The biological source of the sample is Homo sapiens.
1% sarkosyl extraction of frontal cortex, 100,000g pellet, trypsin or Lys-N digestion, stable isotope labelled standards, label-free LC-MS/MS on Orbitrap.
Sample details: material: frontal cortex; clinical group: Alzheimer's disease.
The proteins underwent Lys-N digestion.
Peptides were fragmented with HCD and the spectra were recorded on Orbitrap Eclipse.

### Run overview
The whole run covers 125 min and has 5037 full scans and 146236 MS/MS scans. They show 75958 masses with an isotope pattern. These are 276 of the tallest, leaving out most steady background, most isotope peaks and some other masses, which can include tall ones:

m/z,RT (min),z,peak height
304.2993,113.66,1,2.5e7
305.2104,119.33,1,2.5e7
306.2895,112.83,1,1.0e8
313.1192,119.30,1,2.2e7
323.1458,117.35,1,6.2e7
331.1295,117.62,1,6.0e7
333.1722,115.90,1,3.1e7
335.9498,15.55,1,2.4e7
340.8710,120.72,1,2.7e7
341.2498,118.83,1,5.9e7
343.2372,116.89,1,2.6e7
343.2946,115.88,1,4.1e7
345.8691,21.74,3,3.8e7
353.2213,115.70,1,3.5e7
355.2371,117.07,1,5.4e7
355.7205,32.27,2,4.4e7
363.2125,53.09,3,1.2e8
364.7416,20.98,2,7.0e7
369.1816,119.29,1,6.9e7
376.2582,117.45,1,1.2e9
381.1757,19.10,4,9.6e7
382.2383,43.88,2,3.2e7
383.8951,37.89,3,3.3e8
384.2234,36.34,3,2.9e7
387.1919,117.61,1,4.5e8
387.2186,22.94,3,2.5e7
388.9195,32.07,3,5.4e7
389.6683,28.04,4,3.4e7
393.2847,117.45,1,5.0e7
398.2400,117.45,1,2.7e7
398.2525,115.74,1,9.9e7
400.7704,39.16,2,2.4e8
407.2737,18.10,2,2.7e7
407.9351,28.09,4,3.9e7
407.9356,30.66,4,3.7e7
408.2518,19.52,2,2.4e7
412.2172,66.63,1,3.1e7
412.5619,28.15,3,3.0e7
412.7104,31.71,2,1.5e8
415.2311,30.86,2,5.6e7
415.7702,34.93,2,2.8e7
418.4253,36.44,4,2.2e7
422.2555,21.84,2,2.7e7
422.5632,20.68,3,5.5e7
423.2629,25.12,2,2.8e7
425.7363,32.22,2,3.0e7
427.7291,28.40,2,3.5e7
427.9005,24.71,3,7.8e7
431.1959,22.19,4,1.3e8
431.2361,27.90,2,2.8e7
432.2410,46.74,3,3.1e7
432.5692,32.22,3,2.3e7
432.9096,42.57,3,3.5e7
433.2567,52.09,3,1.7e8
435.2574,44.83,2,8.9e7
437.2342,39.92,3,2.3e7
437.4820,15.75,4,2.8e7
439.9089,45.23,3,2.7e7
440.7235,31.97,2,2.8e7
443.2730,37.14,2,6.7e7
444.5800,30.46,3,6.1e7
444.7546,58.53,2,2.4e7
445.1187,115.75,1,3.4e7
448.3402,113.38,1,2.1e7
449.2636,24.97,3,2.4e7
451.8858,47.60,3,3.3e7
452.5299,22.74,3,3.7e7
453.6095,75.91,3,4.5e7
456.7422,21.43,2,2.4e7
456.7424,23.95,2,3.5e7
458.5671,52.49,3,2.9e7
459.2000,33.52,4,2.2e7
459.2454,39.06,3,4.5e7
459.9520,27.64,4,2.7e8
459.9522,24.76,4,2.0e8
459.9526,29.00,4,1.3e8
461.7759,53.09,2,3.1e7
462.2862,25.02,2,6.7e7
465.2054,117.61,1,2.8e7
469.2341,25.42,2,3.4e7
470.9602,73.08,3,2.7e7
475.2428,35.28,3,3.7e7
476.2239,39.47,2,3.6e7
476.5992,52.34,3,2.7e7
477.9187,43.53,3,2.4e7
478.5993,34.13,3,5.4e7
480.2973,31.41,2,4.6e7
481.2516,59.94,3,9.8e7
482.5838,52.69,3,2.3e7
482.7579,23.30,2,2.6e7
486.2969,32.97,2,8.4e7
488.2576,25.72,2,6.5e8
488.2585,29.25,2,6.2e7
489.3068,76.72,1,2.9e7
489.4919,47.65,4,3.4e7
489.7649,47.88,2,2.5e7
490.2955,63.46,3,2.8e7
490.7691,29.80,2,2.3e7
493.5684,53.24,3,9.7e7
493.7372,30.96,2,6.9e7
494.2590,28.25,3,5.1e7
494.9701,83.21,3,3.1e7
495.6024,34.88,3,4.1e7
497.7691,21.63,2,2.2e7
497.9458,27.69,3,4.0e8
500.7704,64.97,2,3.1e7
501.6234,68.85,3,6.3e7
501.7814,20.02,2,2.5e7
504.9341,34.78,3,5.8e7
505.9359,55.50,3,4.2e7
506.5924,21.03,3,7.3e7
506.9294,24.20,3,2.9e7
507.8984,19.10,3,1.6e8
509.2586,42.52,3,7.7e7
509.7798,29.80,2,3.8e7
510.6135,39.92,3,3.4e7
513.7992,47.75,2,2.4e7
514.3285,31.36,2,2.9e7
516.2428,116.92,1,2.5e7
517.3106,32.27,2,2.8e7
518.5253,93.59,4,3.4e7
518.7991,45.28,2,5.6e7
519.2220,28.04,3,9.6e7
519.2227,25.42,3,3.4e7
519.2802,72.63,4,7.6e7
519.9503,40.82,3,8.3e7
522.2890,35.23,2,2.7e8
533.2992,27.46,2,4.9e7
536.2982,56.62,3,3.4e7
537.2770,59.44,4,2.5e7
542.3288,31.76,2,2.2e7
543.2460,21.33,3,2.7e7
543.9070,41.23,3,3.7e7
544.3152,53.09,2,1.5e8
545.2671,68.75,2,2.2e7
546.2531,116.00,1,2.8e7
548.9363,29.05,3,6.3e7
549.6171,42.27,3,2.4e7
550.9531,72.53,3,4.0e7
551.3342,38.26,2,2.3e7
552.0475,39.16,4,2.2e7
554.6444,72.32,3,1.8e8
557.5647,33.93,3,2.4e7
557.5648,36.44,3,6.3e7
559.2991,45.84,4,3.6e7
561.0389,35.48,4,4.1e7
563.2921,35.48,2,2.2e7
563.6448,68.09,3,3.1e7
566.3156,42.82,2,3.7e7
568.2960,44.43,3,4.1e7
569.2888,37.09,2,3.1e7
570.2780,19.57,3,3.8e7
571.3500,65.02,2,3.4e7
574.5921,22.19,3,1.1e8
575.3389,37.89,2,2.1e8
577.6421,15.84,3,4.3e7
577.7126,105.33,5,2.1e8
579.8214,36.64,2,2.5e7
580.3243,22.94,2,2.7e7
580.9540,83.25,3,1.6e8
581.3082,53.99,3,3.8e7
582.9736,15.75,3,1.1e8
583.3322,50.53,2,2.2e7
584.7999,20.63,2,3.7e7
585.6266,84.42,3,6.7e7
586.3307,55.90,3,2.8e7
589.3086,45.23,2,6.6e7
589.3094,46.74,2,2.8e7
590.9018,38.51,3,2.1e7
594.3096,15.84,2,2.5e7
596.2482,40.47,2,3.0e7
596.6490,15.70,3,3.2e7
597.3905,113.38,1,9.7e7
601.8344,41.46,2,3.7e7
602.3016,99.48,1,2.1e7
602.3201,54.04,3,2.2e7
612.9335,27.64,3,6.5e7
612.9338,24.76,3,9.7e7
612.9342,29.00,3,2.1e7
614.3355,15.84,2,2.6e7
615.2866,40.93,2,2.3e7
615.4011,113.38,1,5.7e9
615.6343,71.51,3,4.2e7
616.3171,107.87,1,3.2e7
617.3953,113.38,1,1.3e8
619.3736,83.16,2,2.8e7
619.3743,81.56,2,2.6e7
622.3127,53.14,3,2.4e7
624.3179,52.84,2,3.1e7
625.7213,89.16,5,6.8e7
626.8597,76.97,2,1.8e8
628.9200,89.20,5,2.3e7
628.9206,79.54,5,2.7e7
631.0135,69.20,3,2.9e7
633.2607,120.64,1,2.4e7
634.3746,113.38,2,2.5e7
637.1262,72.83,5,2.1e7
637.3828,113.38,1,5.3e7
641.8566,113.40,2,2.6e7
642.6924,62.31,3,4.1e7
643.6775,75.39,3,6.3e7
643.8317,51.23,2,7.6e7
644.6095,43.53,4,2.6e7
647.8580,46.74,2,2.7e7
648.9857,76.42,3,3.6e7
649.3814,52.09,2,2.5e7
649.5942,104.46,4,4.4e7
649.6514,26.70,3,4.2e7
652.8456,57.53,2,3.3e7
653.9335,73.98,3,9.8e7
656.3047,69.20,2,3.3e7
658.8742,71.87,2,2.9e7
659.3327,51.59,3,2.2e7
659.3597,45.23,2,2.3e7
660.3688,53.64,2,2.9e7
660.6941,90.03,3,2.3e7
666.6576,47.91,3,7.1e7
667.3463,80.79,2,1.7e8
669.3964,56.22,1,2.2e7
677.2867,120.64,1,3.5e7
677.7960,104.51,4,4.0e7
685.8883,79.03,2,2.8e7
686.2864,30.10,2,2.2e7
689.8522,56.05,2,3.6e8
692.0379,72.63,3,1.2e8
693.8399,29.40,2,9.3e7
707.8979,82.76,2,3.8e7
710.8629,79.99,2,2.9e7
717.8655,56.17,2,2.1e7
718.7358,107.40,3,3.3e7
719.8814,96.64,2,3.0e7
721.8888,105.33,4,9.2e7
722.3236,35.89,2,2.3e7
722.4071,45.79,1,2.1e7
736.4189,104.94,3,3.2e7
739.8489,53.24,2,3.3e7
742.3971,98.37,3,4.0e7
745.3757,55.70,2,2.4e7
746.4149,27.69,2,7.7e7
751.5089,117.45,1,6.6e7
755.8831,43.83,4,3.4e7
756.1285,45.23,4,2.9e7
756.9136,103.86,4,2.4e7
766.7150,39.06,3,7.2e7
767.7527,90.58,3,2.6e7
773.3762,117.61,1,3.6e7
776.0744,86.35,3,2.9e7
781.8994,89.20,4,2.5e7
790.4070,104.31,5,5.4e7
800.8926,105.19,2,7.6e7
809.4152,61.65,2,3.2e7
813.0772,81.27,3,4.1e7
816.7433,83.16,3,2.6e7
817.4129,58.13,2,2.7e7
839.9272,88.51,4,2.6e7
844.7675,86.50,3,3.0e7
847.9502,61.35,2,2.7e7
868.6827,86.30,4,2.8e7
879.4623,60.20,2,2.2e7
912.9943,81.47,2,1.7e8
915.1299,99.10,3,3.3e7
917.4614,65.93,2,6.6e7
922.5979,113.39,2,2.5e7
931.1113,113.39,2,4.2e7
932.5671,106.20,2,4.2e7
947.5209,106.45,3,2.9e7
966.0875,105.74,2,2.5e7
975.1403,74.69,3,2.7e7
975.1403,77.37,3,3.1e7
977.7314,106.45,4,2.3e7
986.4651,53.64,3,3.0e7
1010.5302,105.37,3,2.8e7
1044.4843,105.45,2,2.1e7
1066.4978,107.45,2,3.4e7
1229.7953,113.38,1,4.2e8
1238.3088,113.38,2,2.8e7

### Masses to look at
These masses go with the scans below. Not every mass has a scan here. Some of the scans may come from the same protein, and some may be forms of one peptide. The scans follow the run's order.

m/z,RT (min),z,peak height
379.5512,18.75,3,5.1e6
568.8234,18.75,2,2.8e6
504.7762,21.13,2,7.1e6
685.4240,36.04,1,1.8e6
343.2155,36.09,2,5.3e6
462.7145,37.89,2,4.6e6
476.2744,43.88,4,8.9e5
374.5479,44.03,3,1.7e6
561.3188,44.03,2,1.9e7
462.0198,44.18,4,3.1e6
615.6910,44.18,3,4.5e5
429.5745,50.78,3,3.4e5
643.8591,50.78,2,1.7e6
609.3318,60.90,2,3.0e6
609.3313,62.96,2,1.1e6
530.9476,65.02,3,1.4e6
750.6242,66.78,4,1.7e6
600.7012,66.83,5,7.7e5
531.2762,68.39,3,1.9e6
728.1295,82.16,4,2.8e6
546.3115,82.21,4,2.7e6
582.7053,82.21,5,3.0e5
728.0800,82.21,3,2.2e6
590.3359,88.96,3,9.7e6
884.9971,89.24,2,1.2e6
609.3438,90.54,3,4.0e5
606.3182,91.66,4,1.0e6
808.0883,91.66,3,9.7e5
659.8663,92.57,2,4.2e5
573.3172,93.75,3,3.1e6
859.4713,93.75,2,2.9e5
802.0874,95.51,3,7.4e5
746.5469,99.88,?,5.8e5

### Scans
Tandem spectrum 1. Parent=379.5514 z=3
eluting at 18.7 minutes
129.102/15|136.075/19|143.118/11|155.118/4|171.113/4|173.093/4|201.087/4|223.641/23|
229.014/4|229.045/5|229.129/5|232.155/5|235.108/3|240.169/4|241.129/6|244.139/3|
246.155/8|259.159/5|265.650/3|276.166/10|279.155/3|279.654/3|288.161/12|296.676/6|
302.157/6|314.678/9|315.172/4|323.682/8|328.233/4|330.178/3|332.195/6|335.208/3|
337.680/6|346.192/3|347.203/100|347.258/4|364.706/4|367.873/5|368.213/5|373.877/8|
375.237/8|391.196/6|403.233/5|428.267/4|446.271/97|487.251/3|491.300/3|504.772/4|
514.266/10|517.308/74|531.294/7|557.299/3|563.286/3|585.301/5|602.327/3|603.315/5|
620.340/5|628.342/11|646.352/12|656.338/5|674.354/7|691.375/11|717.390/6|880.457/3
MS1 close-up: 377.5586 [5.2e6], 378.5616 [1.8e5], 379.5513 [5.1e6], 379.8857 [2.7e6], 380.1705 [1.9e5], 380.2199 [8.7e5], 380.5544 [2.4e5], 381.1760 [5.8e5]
Putative peptide: KKYAEAVTRA, 99%
Peak annotations: 129.102 -> b(2) 2+, 136.075 -> imm. Y, 143.118 -> internal AV-CO, 171.113 -> internal AV, 173.093 -> internal AE-CO, 201.087 -> internal AE, 223.641 -> y(4) 2+, 229.129 -> y(2)-NH3, 235.108 -> internal YA, 240.169 -> b(2)-NH3, 246.155 -> y(2), 259.159 -> y(5) 2+, 302.157 -> b(5)-NH3 2+, 314.678 -> y(6)-H2O 2+, 315.172 -> y(6)-NH3 2+, 323.682 -> y(6) 2+, 330.178 -> y(3)-NH3, 337.680 -> b(6)-NH3 2+, 346.192 -> b(6) 2+, 347.203 -> y(3), 373.877 -> p-NH3 3+, 403.233 -> b(3)-NH3, 428.267 -> y(4)-H2O, 446.271 -> y(4), 491.300 -> b(4), 504.772 -> y(9) 2+, 517.308 -> y(5), 602.327 -> b(5)-H2O, 603.315 -> b(5)-NH3, 620.340 -> b(5), 628.342 -> y(6)-H2O, 646.352 -> y(6), 674.354 -> b(6)-NH3, 691.375 -> b(6), 717.390 -> y(7), 880.457 -> y(8)

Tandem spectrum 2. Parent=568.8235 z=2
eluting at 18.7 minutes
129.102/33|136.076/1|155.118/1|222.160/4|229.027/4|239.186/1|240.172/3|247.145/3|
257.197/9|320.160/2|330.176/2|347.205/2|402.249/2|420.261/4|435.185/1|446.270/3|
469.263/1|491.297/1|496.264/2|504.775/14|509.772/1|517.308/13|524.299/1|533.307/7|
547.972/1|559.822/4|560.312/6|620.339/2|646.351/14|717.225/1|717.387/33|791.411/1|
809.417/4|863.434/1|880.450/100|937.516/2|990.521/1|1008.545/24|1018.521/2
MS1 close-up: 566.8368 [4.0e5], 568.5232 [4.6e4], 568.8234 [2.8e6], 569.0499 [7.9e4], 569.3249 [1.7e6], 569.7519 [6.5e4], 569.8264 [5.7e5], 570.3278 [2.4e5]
Same neutral mass as scan 1, at another charge and at about the same time. The peaks in common include scan 1's b(5), y(3), y(4), y(5), y(6), y(7), y(8) and y(9) 2+.
Putative peptide: KKYAEAVTRA, 99%
Peak annotations: 136.076 -> imm. Y, 239.186 -> b(2)-H2O, 240.172 -> b(2)-NH3, 257.197 -> b(2), 330.176 -> y(3)-NH3, 347.205 -> y(3), 402.249 -> b(3)-H2O, 420.261 -> b(3), 435.185 -> internal YAEA, 446.270 -> y(4), 491.297 -> b(4), 496.264 -> y(9)-NH3 2+, 504.775 -> y(9) 2+, 517.308 -> y(5), 524.299 -> b(9) 2+, 559.822 -> p-H2O 2+, 560.312 -> p-NH3 2+, 620.339 -> b(5), 646.351 -> y(6), 717.387 -> y(7), 880.450 -> y(8), 1008.545 -> y(9)

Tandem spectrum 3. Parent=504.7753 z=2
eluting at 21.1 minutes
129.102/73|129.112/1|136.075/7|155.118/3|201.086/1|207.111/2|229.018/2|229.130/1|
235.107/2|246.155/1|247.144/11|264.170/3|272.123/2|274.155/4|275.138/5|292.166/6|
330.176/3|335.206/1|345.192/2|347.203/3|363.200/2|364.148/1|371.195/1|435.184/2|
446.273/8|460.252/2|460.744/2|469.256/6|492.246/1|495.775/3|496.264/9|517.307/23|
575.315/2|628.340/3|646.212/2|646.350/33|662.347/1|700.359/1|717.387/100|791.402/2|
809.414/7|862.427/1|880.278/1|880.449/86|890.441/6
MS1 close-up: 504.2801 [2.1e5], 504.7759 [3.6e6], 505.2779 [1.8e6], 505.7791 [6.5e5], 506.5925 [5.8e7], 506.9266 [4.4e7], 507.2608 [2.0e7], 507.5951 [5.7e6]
Against scan 1, this peptide measures about 128.10 Da lighter. The peaks in common include scan 1's y(2), y(3), y(4), y(5), y(6), y(7) and y(8). Moved by the same mass: that scan's b(4) to 363.200 (b(3) here), b(5) to 492.246 (b(4) here).
Putative peptide: KYAEAVTRA, 99%
Peak annotations: 129.112 -> imm. R, 136.075 -> imm. Y, 201.086 -> internal AE, 207.111 -> internal YA-CO, 229.130 -> y(2)-NH3, 235.107 -> internal YA, 246.155 -> y(2), 264.170 -> a(2), 272.123 -> internal AEA, 274.155 -> b(2)-H2O, 275.138 -> b(2)-NH3, 292.166 -> b(2), 330.176 -> y(3)-NH3, 335.206 -> a(3), 345.192 -> b(3)-H2O, 347.203 -> y(3), 363.200 -> b(3), 364.148 -> internal YAE, 435.184 -> internal YAEA, 446.273 -> y(4), 460.252 -> b(8) 2+, 492.246 -> b(4), 495.775 -> p-H2O 2+, 496.264 -> p-NH3 2+, 517.307 -> y(5), 628.340 -> y(6)-H2O, 646.350 -> y(6), 662.347 -> b(6), 700.359 -> y(7)-NH3, 717.387 -> y(7), 880.449 -> y(8)

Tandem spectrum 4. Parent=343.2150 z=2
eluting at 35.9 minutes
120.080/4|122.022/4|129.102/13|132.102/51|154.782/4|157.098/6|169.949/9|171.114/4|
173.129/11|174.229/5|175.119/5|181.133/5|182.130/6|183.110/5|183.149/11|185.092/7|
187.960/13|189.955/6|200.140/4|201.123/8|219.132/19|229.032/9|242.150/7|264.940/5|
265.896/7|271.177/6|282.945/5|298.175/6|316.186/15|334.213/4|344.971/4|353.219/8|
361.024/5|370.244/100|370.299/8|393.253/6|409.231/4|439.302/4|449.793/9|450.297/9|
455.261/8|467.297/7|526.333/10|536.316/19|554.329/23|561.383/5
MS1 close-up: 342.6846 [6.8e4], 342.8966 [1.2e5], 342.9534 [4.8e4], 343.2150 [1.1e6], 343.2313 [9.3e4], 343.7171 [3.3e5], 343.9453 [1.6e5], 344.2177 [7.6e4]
Putative peptide: KAAVPSI, 99%
Peak annotations: 132.102 -> y(1), 157.098 -> internal PS-CO, 171.114 -> internal AV, 182.130 -> b(2)-H2O, 183.110 -> b(2)-NH3, 185.092 -> internal PS, 200.140 -> b(2), 201.123 -> y(2)-H2O, 219.132 -> y(2), 242.150 -> internal AAV, 271.177 -> b(3), 298.175 -> y(3)-H2O, 316.186 -> y(3), 334.213 -> p-H2O 2+, 353.219 -> b(4)-NH3, 370.244 -> b(4), 439.302 -> a(5), 467.297 -> b(5), 526.333 -> a(6), 536.316 -> b(6)-H2O, 554.329 -> b(6)

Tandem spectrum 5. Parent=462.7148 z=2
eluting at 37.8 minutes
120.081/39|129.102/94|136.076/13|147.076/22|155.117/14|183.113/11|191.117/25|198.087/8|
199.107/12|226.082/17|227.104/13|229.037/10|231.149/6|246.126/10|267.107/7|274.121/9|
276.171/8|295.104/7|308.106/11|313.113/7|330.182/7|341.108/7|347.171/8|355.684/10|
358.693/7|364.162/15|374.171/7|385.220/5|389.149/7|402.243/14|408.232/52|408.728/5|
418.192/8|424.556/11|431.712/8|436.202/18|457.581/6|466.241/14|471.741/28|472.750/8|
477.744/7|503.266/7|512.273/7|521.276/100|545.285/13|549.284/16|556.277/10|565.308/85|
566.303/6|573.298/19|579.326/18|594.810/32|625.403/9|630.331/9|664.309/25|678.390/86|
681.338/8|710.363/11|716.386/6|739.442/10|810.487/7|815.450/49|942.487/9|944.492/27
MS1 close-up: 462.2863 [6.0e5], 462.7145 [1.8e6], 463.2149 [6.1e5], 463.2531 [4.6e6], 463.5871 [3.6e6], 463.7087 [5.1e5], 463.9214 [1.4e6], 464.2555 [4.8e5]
Putative peptide: KFC(+57.02)LDNGA, 90%
Peak annotations: 120.081 -> imm. F, 147.076 -> y(2), 276.171 -> b(2), 418.192 -> b(7) 2+, 436.202 -> b(3), 549.284 -> b(4), 664.309 -> b(5)
Apparently also in the isolation window: KAFPEHLYQRV/3 at m/z 463.25, with 402.243 -> y(3), 565.308 -> y(4), 573.298 -> b(5), 678.390 -> y(5), 710.363 -> b(6), 815.450 -> y(6), 944.492 -> y(7)

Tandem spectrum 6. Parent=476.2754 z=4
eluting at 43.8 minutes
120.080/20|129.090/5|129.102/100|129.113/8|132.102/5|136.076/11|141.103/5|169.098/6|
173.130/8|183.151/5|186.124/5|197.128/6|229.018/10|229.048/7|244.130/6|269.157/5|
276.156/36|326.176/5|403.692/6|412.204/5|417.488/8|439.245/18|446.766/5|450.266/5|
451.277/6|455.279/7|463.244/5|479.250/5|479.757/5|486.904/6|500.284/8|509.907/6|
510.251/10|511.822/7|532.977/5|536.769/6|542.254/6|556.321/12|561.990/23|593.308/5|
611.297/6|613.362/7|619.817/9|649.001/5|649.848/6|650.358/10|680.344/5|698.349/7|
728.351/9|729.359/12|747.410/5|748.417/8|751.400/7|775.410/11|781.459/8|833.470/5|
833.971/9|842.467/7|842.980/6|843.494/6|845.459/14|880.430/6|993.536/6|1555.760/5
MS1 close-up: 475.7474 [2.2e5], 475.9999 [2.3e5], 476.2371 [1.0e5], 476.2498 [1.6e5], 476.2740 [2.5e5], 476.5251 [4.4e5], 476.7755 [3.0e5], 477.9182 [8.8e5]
Putative peptide: KVK(+57.02)AEPAKIEAFRASLS, 10% / KVKAE(+57.02)PAKIEAFRASLS, 10% / (+57.02)-KVKAEPAKIEAFRASLS, 10% / K(+57.02)VKAEPAKIEAFRASLS, 5%
Peak annotations, taking the likeliest candidate: 120.080 -> imm. F, 129.113 -> imm. R, 446.766 -> b(8)-NH3 2+, 455.279 -> b(8) 2+, 511.822 -> b(9) 2+, 532.977 -> b(14) 3+, 561.990 -> b(15) 3+, 613.362 -> b(5), 751.400 -> y(7), 781.459 -> b(7), 833.470 -> b(15)-H2O 2+, 833.971 -> b(15)-NH3 2+, 842.467 -> b(15) 2+, 993.536 -> y(9)

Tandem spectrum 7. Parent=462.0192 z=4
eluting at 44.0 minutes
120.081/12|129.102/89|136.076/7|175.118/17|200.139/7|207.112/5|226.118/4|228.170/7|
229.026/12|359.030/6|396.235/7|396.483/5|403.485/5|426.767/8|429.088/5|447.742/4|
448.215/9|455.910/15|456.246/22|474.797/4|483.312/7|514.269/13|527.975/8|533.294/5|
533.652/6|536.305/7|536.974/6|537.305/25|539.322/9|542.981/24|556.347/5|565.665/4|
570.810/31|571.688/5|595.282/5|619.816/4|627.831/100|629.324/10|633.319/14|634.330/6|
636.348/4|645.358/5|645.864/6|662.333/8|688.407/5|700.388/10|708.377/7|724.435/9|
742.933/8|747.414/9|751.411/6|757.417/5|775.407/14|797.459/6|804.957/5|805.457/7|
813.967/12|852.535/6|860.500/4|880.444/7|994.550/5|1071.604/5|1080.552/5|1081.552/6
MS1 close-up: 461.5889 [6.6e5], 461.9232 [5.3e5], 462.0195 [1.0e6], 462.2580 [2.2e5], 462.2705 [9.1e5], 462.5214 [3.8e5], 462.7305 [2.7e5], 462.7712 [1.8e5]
Putative peptide: KVKAEPAKIEAFRASLS, 99%
Peak annotations: 120.081 -> imm. F, 228.170 -> b(2), 426.767 -> b(8) 2+, 474.797 -> b(9)-NH3 2+, 483.312 -> b(9) 2+, 533.294 -> y(5), 539.322 -> b(5)-NH3, 542.981 -> b(15) 3+, 556.347 -> b(5), 636.348 -> y(12)-H2O 2+, 645.358 -> y(12) 2+, 645.864 -> y(12) 2+ M+1, 724.435 -> b(7), 751.411 -> y(7), 804.957 -> b(15)-H2O 2+, 805.457 -> b(15)-NH3 2+, 813.967 -> b(15) 2+, 852.535 -> b(8), 880.444 -> y(8)

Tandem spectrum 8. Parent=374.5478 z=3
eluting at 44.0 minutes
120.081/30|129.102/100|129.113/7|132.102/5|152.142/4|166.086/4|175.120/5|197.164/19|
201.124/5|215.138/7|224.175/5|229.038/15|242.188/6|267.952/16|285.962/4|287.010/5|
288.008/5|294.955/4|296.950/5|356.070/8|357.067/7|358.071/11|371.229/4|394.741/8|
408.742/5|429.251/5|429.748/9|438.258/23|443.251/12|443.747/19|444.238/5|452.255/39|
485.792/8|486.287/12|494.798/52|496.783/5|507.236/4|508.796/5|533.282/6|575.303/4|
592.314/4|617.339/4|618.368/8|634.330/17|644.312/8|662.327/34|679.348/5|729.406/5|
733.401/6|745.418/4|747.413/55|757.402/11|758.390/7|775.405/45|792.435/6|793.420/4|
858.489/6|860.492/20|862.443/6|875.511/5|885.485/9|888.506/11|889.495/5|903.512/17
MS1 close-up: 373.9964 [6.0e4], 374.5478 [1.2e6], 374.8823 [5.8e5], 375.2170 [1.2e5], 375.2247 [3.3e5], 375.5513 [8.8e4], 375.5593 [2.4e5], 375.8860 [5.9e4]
Putative peptide: KIEAFRASLS, 95%
Peak annotations: 120.081 -> imm. F, 129.113 -> imm. R, 201.124 -> y(2)-H2O, 224.175 -> b(2)-H2O, 242.188 -> b(2), 371.229 -> b(3), 408.742 -> b(7) 2+, 443.251 -> b(8)-H2O 2+, 443.747 -> b(8)-NH3 2+, 452.255 -> b(8) 2+, 508.796 -> b(9) 2+, 733.401 -> y(7)-H2O, 862.443 -> y(8)-H2O, 875.511 -> a(8), 885.485 -> b(8)-H2O, 903.512 -> b(8)

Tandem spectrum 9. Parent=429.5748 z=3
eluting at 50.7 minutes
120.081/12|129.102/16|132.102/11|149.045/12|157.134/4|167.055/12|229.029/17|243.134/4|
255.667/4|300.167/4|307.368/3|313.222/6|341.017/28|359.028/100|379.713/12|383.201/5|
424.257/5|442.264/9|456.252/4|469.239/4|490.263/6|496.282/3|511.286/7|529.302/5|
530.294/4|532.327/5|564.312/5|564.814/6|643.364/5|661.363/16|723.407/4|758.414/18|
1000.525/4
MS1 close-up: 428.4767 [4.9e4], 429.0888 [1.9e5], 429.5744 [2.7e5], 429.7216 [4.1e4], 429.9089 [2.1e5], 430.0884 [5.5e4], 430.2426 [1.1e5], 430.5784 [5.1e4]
Putative peptide: KALESPERPFL, 99%
Peak annotations: 120.081 -> imm. F, 132.102 -> y(1), 313.222 -> b(3), 379.713 -> y(6) 2+, 383.201 -> internal PER, 424.257 -> b(4)-H2O, 442.264 -> b(4), 456.252 -> b(8) 2+, 511.286 -> b(5)-H2O, 529.302 -> b(5), 532.327 -> y(4), 643.364 -> y(5)-H2O, 661.363 -> y(5), 758.414 -> y(6)

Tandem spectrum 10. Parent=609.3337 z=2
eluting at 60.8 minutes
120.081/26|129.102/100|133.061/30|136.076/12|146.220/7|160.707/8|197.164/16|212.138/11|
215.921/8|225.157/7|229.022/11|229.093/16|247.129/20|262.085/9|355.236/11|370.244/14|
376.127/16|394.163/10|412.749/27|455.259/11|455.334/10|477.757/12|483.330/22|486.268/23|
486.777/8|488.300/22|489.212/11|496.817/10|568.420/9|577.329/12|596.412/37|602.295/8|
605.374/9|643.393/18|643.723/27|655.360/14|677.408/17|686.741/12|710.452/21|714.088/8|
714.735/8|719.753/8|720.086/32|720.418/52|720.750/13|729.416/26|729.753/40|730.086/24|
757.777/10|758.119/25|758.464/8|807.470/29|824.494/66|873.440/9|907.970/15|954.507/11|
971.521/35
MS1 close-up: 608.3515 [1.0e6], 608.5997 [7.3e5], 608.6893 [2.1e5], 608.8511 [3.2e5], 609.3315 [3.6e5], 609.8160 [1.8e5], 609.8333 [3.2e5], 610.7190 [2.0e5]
Putative peptide: KIQLINNM(+15.99)LD, 99%
Peak annotations: 225.157 -> b(2)-NH3, 247.129 -> y(2), 370.244 -> b(3), 376.127 -> internal NNM(+15.99), 394.163 -> y(3), 412.749 -> b(7) 2+, 455.259 -> internal LINN, 455.334 -> a(4), 477.757 -> b(8)-NH3 2+, 483.330 -> b(4), 486.268 -> b(8) 2+, 489.212 -> internal INNM(+15.99), 568.420 -> a(5), 577.329 -> p-CH4SO 2+, 596.412 -> b(5), 710.452 -> b(6), 807.470 -> b(7)-NH3, 824.494 -> b(7), 954.507 -> b(8)-NH3, 971.521 -> b(8)

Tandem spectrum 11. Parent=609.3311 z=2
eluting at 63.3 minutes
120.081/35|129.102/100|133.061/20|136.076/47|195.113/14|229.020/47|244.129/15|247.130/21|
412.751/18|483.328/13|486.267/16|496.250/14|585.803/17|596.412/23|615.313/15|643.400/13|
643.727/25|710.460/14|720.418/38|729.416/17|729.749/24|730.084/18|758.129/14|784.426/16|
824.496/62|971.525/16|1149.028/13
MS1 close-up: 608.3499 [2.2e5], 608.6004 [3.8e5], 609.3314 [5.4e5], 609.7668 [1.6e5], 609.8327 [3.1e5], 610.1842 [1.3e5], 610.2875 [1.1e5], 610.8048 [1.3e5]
Same precursor as scan 10, but 3 min later. The peaks in common include scan 10's b(4), b(5), b(6), b(7), b(7) 2+, b(8), b(8) 2+ and y(2).
Putative peptide: KIQLINNM(+15.99)LD, 99%
Peak annotations: 247.130 -> y(2), 412.751 -> b(7) 2+, 483.328 -> b(4), 486.267 -> b(8) 2+, 596.412 -> b(5), 710.460 -> b(6), 824.496 -> b(7), 971.525 -> b(8)

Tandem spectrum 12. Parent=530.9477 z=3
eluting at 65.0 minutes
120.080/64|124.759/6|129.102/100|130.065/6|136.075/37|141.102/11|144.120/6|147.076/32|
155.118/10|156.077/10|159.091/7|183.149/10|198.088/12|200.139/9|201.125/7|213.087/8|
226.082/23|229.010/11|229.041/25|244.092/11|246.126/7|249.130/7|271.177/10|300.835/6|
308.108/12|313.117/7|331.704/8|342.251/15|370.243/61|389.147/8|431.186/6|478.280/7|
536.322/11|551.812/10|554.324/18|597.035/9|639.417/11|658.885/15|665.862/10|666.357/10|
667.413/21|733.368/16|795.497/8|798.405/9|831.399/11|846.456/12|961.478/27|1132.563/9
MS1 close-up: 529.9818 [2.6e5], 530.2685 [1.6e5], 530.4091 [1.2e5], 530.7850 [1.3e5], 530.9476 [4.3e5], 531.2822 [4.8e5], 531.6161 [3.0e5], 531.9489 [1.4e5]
Relative to scan 4, this peptide measures about 905.41 Da heavier. The peaks in common include that scan's b(2), b(3), b(4) and b(6).
Putative peptide: KAAVPSIKFC(+57.02)LDNGA, 99%
Peak annotations: 120.080 -> imm. F, 147.076 -> y(2), 200.139 -> b(2), 244.092 -> y(3)-NH3, 271.177 -> b(3), 342.251 -> a(4), 370.243 -> b(4), 389.147 -> internal C(+57.02)LD, 536.322 -> b(6)-H2O, 551.812 -> b(10) 2+, 554.324 -> b(6), 639.417 -> a(7), 665.862 -> b(12) 2+, 667.413 -> b(7), 733.368 -> internal PSIKFC(+57.02), 795.497 -> b(8)

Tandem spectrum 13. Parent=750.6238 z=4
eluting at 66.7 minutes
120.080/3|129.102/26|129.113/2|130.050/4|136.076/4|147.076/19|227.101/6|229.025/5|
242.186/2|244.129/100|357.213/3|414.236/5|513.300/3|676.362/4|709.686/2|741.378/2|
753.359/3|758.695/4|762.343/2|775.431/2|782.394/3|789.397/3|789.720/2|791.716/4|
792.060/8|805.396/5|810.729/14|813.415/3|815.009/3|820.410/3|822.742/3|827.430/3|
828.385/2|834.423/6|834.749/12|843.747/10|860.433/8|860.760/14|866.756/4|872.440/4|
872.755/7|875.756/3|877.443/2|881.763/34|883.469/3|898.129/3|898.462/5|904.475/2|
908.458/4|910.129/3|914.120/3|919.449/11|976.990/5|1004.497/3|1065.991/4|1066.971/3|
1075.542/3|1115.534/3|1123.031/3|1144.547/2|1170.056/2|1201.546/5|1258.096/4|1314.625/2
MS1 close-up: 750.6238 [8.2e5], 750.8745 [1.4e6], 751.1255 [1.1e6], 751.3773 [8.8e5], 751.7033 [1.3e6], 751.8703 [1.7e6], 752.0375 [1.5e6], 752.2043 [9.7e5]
Putative peptide: KLGDVYVNDAFGTAHRAHSSM(+15.99)VGVNLPQ, 99%
Peak annotations: 120.080 -> imm. F, 129.113 -> imm. R, 130.050 -> y(1)-NH3, 136.076 -> imm. Y, 147.076 -> y(1), 227.101 -> y(2)-NH3, 242.186 -> b(2), 244.129 -> y(2), 357.213 -> y(3), 414.236 -> b(4), 513.300 -> b(5), 676.362 -> b(6), 709.686 -> b(20) 3+, 758.695 -> b(21) 3+, 775.431 -> b(7), 791.716 -> b(22) 3+, 810.729 -> b(23) 3+, 843.747 -> b(24) 3+, 872.440 -> b(8)-NH3, 881.763 -> b(25) 3+, 908.458 -> b(17) 2+, 919.449 -> b(26) 3+, 976.990 -> b(18) 2+, 1004.497 -> b(9), 1075.542 -> b(10)

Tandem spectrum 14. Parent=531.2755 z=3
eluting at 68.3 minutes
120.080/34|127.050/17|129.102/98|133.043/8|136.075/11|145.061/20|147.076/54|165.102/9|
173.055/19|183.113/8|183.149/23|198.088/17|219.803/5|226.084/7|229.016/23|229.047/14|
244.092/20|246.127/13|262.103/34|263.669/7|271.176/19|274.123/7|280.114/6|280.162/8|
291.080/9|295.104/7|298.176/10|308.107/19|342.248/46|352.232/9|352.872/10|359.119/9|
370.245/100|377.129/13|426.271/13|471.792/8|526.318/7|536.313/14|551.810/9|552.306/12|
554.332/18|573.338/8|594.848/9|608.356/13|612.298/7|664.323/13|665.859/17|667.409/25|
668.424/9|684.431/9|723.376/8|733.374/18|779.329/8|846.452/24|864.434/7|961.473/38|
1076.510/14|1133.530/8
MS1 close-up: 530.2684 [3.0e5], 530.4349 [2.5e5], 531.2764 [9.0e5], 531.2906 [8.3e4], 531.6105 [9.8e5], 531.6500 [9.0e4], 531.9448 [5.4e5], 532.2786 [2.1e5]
Compared with scan 12, the neutral mass is about 0.98 Da heavier. Shared peaks include scan 12's b(3), b(4), b(6), b(7), b(10) 2+, b(12) 2+ and y(2).
Putative peptide: KAAVPSIKFC(+57.02)LDN(+0.98)GA, 99%
Peak annotations: 120.080 -> imm. F, 133.043 -> imm. C(cam), 147.076 -> y(2), 183.113 -> b(2)-NH3, 244.092 -> y(3)-H2O, 262.103 -> y(3), 271.176 -> b(3), 298.176 -> internal PSI, 342.248 -> a(4), 352.232 -> b(4)-H2O, 359.119 -> y(4)-H2O, 370.245 -> b(4), 377.129 -> y(4), 426.271 -> internal PSIK, 471.792 -> b(9) 2+, 536.313 -> b(6)-H2O, 551.810 -> b(10) 2+, 554.332 -> b(6), 573.338 -> internal PSIKF, 608.356 -> b(11) 2+, 665.859 -> b(12) 2+, 667.409 -> b(7), 723.376 -> b(13) 2+, 733.374 -> internal PSIKFC(+57.02)

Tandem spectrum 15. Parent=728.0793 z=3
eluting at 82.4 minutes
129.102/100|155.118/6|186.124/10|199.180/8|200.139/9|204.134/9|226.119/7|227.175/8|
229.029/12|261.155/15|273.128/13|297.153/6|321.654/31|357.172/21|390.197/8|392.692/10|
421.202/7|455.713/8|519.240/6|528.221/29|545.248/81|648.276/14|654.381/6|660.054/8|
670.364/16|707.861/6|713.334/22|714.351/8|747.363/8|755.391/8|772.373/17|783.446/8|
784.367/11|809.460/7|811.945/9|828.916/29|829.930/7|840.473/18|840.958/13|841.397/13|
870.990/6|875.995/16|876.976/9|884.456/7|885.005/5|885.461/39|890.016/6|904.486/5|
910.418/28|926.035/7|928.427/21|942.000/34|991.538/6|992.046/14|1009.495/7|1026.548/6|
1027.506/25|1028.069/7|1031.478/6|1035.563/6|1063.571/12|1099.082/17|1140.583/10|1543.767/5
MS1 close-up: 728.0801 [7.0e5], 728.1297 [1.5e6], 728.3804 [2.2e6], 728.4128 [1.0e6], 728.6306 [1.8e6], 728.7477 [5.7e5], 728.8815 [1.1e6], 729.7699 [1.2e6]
Putative peptide: KALESPERPFLAILGGAKVAD, 90%
Peak annotations: 200.139 -> b(2), 670.364 -> b(12) 2+, 755.391 -> b(7), 783.446 -> b(14) 2+, 840.473 -> b(16) 2+, 870.990 -> y(17) 2+, 875.995 -> b(17) 2+, 992.046 -> y(19) 2+
Apparently also in the isolation window: KAC(+57.02)ANPAAGSVILLENLRFHVEEEGKG/4 at m/z 728.13, with 204.134 -> y(2), 261.155 -> y(3), 390.197 -> y(4), 519.240 -> y(5), 545.248 -> b(5), 713.334 -> b(7), 841.397 -> b(9), 928.427 -> b(10), 1031.478 -> y(9), 1140.583 -> b(12)

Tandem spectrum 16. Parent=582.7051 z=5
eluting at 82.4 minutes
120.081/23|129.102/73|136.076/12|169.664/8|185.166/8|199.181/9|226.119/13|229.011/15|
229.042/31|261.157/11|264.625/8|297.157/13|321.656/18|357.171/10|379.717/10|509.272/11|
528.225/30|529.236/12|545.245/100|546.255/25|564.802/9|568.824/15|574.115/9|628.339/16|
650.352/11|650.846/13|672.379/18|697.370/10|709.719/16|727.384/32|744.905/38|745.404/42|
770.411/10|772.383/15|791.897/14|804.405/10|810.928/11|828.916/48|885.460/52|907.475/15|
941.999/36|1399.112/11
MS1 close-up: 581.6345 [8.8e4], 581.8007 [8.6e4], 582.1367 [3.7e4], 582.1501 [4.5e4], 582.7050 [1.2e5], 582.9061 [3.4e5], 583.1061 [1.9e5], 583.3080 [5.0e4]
Putative peptide: KAC(+57.02)ANPAAGSVILLENLRFHVEEEGKG, 90%
Peak annotations: 120.081 -> imm. F, 261.157 -> y(3), 297.157 -> internal PAAG, 321.656 -> b(6) 2+, 357.171 -> b(7) 2+, 528.225 -> b(5)-NH3, 545.245 -> b(5), 628.339 -> y(16) 3+, 650.846 -> y(11) 2+, 772.383 -> y(13) 2+, 828.916 -> y(14) 2+, 885.460 -> y(15) 2+, 941.999 -> y(16) 2+

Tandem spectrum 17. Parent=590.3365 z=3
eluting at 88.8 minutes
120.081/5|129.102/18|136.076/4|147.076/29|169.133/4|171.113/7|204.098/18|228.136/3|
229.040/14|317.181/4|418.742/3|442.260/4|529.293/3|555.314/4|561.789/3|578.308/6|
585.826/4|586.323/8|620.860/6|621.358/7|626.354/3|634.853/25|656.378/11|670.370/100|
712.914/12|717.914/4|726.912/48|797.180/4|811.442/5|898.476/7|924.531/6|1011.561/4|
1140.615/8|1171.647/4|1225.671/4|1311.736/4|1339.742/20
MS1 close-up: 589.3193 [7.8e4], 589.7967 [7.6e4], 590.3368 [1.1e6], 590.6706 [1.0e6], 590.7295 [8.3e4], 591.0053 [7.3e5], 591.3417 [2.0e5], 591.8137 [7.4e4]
Compared with scan 9, this peptide measures about 482.29 Da heavier. Recurring here: scan 9's b(4) and b(5). Moved by the same mass, divided by the ion's charge: scan 9's y(6) 2+ to 620.860 (y(12) 2+ here).
Putative peptide: KALESPERPFLAILGGA, 99%
Peak annotations: 120.081 -> imm. F, 147.076 -> y(2), 171.113 -> internal LG, 204.098 -> y(3), 228.136 -> internal LGG, 317.181 -> y(4), 442.260 -> b(4), 529.293 -> b(5), 578.308 -> b(10) 2+, 620.860 -> y(12) 2+, 621.358 -> y(12) 2+ M+1, 626.354 -> b(6), 634.853 -> b(11) 2+, 670.370 -> b(12) 2+, 717.914 -> b(13)-H2O 2+, 726.912 -> b(13) 2+, 1311.736 -> a(12), 1339.742 -> b(12)

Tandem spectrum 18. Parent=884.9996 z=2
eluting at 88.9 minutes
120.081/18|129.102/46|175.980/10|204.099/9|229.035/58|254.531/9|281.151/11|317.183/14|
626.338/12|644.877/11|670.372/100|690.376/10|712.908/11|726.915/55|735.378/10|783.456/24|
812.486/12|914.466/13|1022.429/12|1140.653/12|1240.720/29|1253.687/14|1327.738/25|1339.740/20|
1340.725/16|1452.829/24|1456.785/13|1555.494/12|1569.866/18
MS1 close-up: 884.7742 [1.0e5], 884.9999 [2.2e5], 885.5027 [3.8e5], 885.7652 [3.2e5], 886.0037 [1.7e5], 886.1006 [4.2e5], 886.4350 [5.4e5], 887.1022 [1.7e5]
The same neutral mass as scan 17, at another charge and at about the same time. The peaks in common include that scan's b(12), b(12) 2+, b(13) 2+, y(3) and y(4).
Putative peptide: KALESPERPFLAILGGA, 90%
Peak annotations: 120.081 -> imm. F, 204.099 -> y(3), 317.183 -> y(4), 626.338 -> b(11)-NH3 2+, 670.372 -> b(12) 2+, 726.915 -> b(13) 2+, 783.456 -> b(14) 2+, 1240.720 -> y(12), 1327.738 -> y(13), 1339.740 -> b(12), 1452.829 -> b(13), 1456.785 -> y(14), 1569.866 -> y(15)

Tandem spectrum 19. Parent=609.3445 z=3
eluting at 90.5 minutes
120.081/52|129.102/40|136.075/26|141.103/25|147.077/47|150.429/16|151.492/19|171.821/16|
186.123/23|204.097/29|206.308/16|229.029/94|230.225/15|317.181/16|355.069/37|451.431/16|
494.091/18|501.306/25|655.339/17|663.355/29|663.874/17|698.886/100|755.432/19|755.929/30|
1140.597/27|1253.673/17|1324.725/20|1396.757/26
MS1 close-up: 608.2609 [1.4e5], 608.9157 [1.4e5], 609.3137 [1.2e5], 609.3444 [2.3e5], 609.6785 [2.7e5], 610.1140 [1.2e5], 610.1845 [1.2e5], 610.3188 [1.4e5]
Putative peptide: KALESPE(+57.02)RPFLAILGGA, 10% / KALE(+57.02)SPERPFLAILGGA, 10% / K(+57.02)ALESPERPFLAILGGA, 5% / (+57.02)-KALESPERPFLAILGGA, 5%
Peak annotations, taking the likeliest candidate: 120.081 -> imm. F, 147.077 -> y(2), 204.097 -> y(3), 317.181 -> y(4), 501.306 -> y(6), 663.355 -> b(11) 2+, 698.886 -> b(12) 2+, 755.432 -> b(13) 2+, 755.929 -> b(13) 2+ M+1, 1396.757 -> b(12)

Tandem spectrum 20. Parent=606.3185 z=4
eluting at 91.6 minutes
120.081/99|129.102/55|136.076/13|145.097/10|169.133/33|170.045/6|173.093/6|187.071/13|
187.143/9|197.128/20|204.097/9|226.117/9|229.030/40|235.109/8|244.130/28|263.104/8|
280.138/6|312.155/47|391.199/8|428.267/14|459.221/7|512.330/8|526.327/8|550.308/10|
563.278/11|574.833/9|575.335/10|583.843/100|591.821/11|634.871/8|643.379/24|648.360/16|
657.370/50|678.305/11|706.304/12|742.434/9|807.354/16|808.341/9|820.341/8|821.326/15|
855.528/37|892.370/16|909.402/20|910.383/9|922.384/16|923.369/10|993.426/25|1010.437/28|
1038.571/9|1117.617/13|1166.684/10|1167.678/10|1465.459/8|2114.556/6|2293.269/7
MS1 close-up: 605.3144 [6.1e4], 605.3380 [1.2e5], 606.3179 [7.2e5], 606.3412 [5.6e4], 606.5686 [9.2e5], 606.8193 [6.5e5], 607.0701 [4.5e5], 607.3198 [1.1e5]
Putative peptide: KN(+0.98)GVKITLPVDFVTADKFDENA, 85%
Peak annotations: 120.081 -> imm. F, 145.097 -> internal TA-CO, 169.133 -> internal PV-CO, 173.093 -> internal TA, 187.071 -> y(2)-NH3, 197.128 -> internal PV, 204.097 -> y(2), 226.117 -> b(2)-H2O, 235.109 -> internal DF-CO, 244.130 -> b(2), 263.104 -> internal DF, 312.155 -> internal PVD, 391.199 -> internal DKF, 428.267 -> b(8) 2+, 459.221 -> internal PVDF, 526.327 -> b(10) 2+, 574.833 -> b(11)-H2O 2+, 575.335 -> b(11)-NH3 2+, 583.843 -> b(11) 2+, 648.360 -> b(12)-H2O 2+, 657.370 -> b(12) 2+, 706.304 -> y(6)-NH3, 742.434 -> b(7), 820.341 -> y(7)-H2O, 821.326 -> y(7)-NH3, 855.528 -> b(8), 892.370 -> y(8)-NH3, 909.402 -> y(8), 993.426 -> y(9)-NH3, 1010.437 -> y(9), 1166.684 -> b(11), 1167.678 -> b(11) M+1

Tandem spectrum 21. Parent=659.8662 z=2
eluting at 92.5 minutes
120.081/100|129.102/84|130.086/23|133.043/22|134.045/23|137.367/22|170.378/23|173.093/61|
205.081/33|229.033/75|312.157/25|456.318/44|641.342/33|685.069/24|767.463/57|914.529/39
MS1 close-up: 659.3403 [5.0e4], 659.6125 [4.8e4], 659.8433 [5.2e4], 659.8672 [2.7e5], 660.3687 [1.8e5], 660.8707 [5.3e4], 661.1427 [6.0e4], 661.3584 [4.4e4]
Putative peptide: KITLPVDFVTAD, 90%
Peak annotations: 120.081 -> imm. F, 134.045 -> y(1), 173.093 -> internal TA, 205.081 -> y(2), 312.157 -> internal PVD, 456.318 -> b(4), 767.463 -> b(7), 914.529 -> b(8)

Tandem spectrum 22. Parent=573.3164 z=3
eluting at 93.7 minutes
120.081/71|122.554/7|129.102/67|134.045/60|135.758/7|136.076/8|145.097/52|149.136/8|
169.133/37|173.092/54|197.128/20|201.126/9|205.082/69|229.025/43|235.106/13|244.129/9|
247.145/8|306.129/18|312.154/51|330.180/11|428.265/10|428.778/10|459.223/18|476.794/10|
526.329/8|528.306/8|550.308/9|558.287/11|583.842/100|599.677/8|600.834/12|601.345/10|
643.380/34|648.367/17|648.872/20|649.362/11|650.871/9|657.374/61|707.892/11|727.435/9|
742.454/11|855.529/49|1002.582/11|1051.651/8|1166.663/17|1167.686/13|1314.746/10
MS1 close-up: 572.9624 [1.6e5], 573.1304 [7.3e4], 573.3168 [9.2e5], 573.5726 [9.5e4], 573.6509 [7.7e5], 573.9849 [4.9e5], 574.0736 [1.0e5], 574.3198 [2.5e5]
Against scan 20, this peptide measures about 704.32 Da lighter. The peaks in common include scan 20's b(2), b(8), b(8) 2+, b(10) 2+, b(11) 2+ and b(12) 2+. Shifted by that mass: that scan's y(8) to 205.082 (y(2) here).
Putative peptide: KN(+0.98)GVKITLPVDFVTAD, 98%
Peak annotations: 120.081 -> imm. F, 134.045 -> y(1), 145.097 -> internal TA-CO, 169.133 -> internal PV-CO, 173.092 -> internal TA, 197.128 -> internal PV, 205.082 -> y(2), 244.129 -> b(2), 247.145 -> internal FV, 306.129 -> y(3), 312.154 -> internal PVD, 428.265 -> b(8) 2+, 459.223 -> internal PVDF, 476.794 -> b(9) 2+, 526.329 -> b(10) 2+, 558.287 -> internal PVDFV, 583.842 -> b(11) 2+, 648.367 -> b(12)-H2O 2+, 648.872 -> b(12)-H2O 2+ M+1, 657.374 -> b(12) 2+, 855.529 -> b(8), 1051.651 -> b(10)

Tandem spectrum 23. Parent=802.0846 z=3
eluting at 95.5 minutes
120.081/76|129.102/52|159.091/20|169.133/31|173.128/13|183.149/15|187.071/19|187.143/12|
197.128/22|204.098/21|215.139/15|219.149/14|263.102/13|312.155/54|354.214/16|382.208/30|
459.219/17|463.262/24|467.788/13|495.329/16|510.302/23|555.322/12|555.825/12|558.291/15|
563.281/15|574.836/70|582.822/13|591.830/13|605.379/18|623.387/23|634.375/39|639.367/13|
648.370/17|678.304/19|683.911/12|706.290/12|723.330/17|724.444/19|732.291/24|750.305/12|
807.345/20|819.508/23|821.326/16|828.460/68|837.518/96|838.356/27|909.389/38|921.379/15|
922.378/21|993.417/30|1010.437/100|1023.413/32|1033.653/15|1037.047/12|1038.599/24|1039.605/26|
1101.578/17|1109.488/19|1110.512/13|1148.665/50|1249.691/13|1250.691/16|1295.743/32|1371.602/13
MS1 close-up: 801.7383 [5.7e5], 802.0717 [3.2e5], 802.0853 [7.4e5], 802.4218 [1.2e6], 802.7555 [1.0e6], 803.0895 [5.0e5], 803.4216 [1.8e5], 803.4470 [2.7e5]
Compared with scan 20, the neutral mass is about 18.01 Da lighter. Recurring here: scan 20's y(2), y(8) and y(9). Moved by the same mass, divided by the ion's charge: scan 20's b(8) to 837.518, b(11) to 1148.665, b(11) 2+ to 574.836, b(12) 2+ to 648.370.
Putative peptide: KN(-17.03)GVKITLPVDFVTADKFDENA, 70%
Peak annotations: 120.081 -> imm. F, 169.133 -> internal PV-CO, 187.071 -> y(2)-NH3, 187.143 -> internal IT-CO, 197.128 -> internal PV, 204.098 -> y(2), 215.139 -> internal IT, 263.102 -> internal DF, 312.155 -> internal PVD, 354.214 -> a(4), 382.208 -> b(4), 459.219 -> internal PVDF, 467.788 -> b(9) 2+, 510.302 -> b(5), 558.291 -> internal PVDFV, 574.836 -> b(11) 2+, 605.379 -> b(6)-H2O, 623.387 -> b(6), 639.367 -> b(12)-H2O 2+, 648.370 -> b(12) 2+, 723.330 -> y(6), 819.508 -> b(8)-H2O, 821.326 -> y(7)-NH3, 837.518 -> b(8), 838.356 -> y(7), 909.389 -> y(8), 993.417 -> y(9)-NH3, 1010.437 -> y(9), 1148.665 -> b(11), 1295.743 -> b(12), 1371.602 -> y(12)

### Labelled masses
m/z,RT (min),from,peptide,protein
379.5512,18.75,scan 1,KKYAEAVTRA,PGK1
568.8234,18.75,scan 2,KKYAEAVTRA,PGK1
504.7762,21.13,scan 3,KYAEAVTRA,PGK1
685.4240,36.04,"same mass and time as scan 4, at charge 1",KAAVPSI,PGK1
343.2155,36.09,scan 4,KAAVPSI,PGK1
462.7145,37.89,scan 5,KFC(+57.02)LDNGA,PGK1
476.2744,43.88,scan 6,KVK(+57.02)AEPAKIEAFRASLS (only a guess),"PGK1, if the peptide is right"
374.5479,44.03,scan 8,KIEAFRASLS,PGK1 (or a close relative)
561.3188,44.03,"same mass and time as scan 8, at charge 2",KIEAFRASLS,PGK1 (or a close relative)
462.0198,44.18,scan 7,KVKAEPAKIEAFRASLS,PGK1
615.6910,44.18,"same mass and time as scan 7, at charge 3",KVKAEPAKIEAFRASLS,PGK1
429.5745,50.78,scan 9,KALESPERPFL,PGK1
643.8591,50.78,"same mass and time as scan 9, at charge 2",KALESPERPFL,PGK1
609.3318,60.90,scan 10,KIQLINNM(+15.99)LD,PGK1
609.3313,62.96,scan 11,KIQLINNM(+15.99)LD,PGK1
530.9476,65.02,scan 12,KAAVPSIKFC(+57.02)LDNGA,PGK1
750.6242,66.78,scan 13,KLGDVYVNDAFGTAHRAHSSM(+15.99)VGVNLPQ,PGK1
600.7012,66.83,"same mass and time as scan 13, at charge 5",KLGDVYVNDAFGTAHRAHSSM(+15.99)VGVNLPQ,PGK1
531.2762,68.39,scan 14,KAAVPSIKFC(+57.02)LDN(+0.98)GA,PGK1
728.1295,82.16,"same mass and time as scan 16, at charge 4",KAC(+57.02)ANPAAGSVILLENLRFHVEEEGKG,PGK1
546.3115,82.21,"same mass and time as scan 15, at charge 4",KALESPERPFLAILGGAKVAD,PGK1
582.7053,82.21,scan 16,KAC(+57.02)ANPAAGSVILLENLRFHVEEEGKG,PGK1
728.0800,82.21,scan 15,KALESPERPFLAILGGAKVAD,PGK1
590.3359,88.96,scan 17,KALESPERPFLAILGGA,PGK1
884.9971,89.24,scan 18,KALESPERPFLAILGGA,PGK1
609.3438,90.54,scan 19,KALESPE(+57.02)RPFLAILGGA (only a guess),"PGK1, if the peptide is right"
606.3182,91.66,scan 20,KN(+0.98)GVKITLPVDFVTADKFDENA,PGK1
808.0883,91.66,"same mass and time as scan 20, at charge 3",KN(+0.98)GVKITLPVDFVTADKFDENA,PGK1
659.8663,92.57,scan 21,KITLPVDFVTAD,PGK1
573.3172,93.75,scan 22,KN(+0.98)GVKITLPVDFVTAD,PGK1
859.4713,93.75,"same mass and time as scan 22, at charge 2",KN(+0.98)GVKITLPVDFVTAD,PGK1
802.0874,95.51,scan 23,KN(-17.03)GVKITLPVDFVTADKFDENA (uncertain),"PGK1, if the peptide is right"
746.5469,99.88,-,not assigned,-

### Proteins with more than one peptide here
- Scans 1, 2, 3, 4, 5, 7, 8, 9, 10, 11, 12, 13, 14, 15, 16, 17, 18, 20, 21 and 22: 16 peptides of Phosphoglycerate kinase 1 (PGK1, P00558). These scans cover residues 41-55, 106-132, 139-183, 199-229, 275-296 and 322-331 of its 417 residues. 1 of the peptides could also come from a close relative. Scans 6, 19 and 23 may belong here too.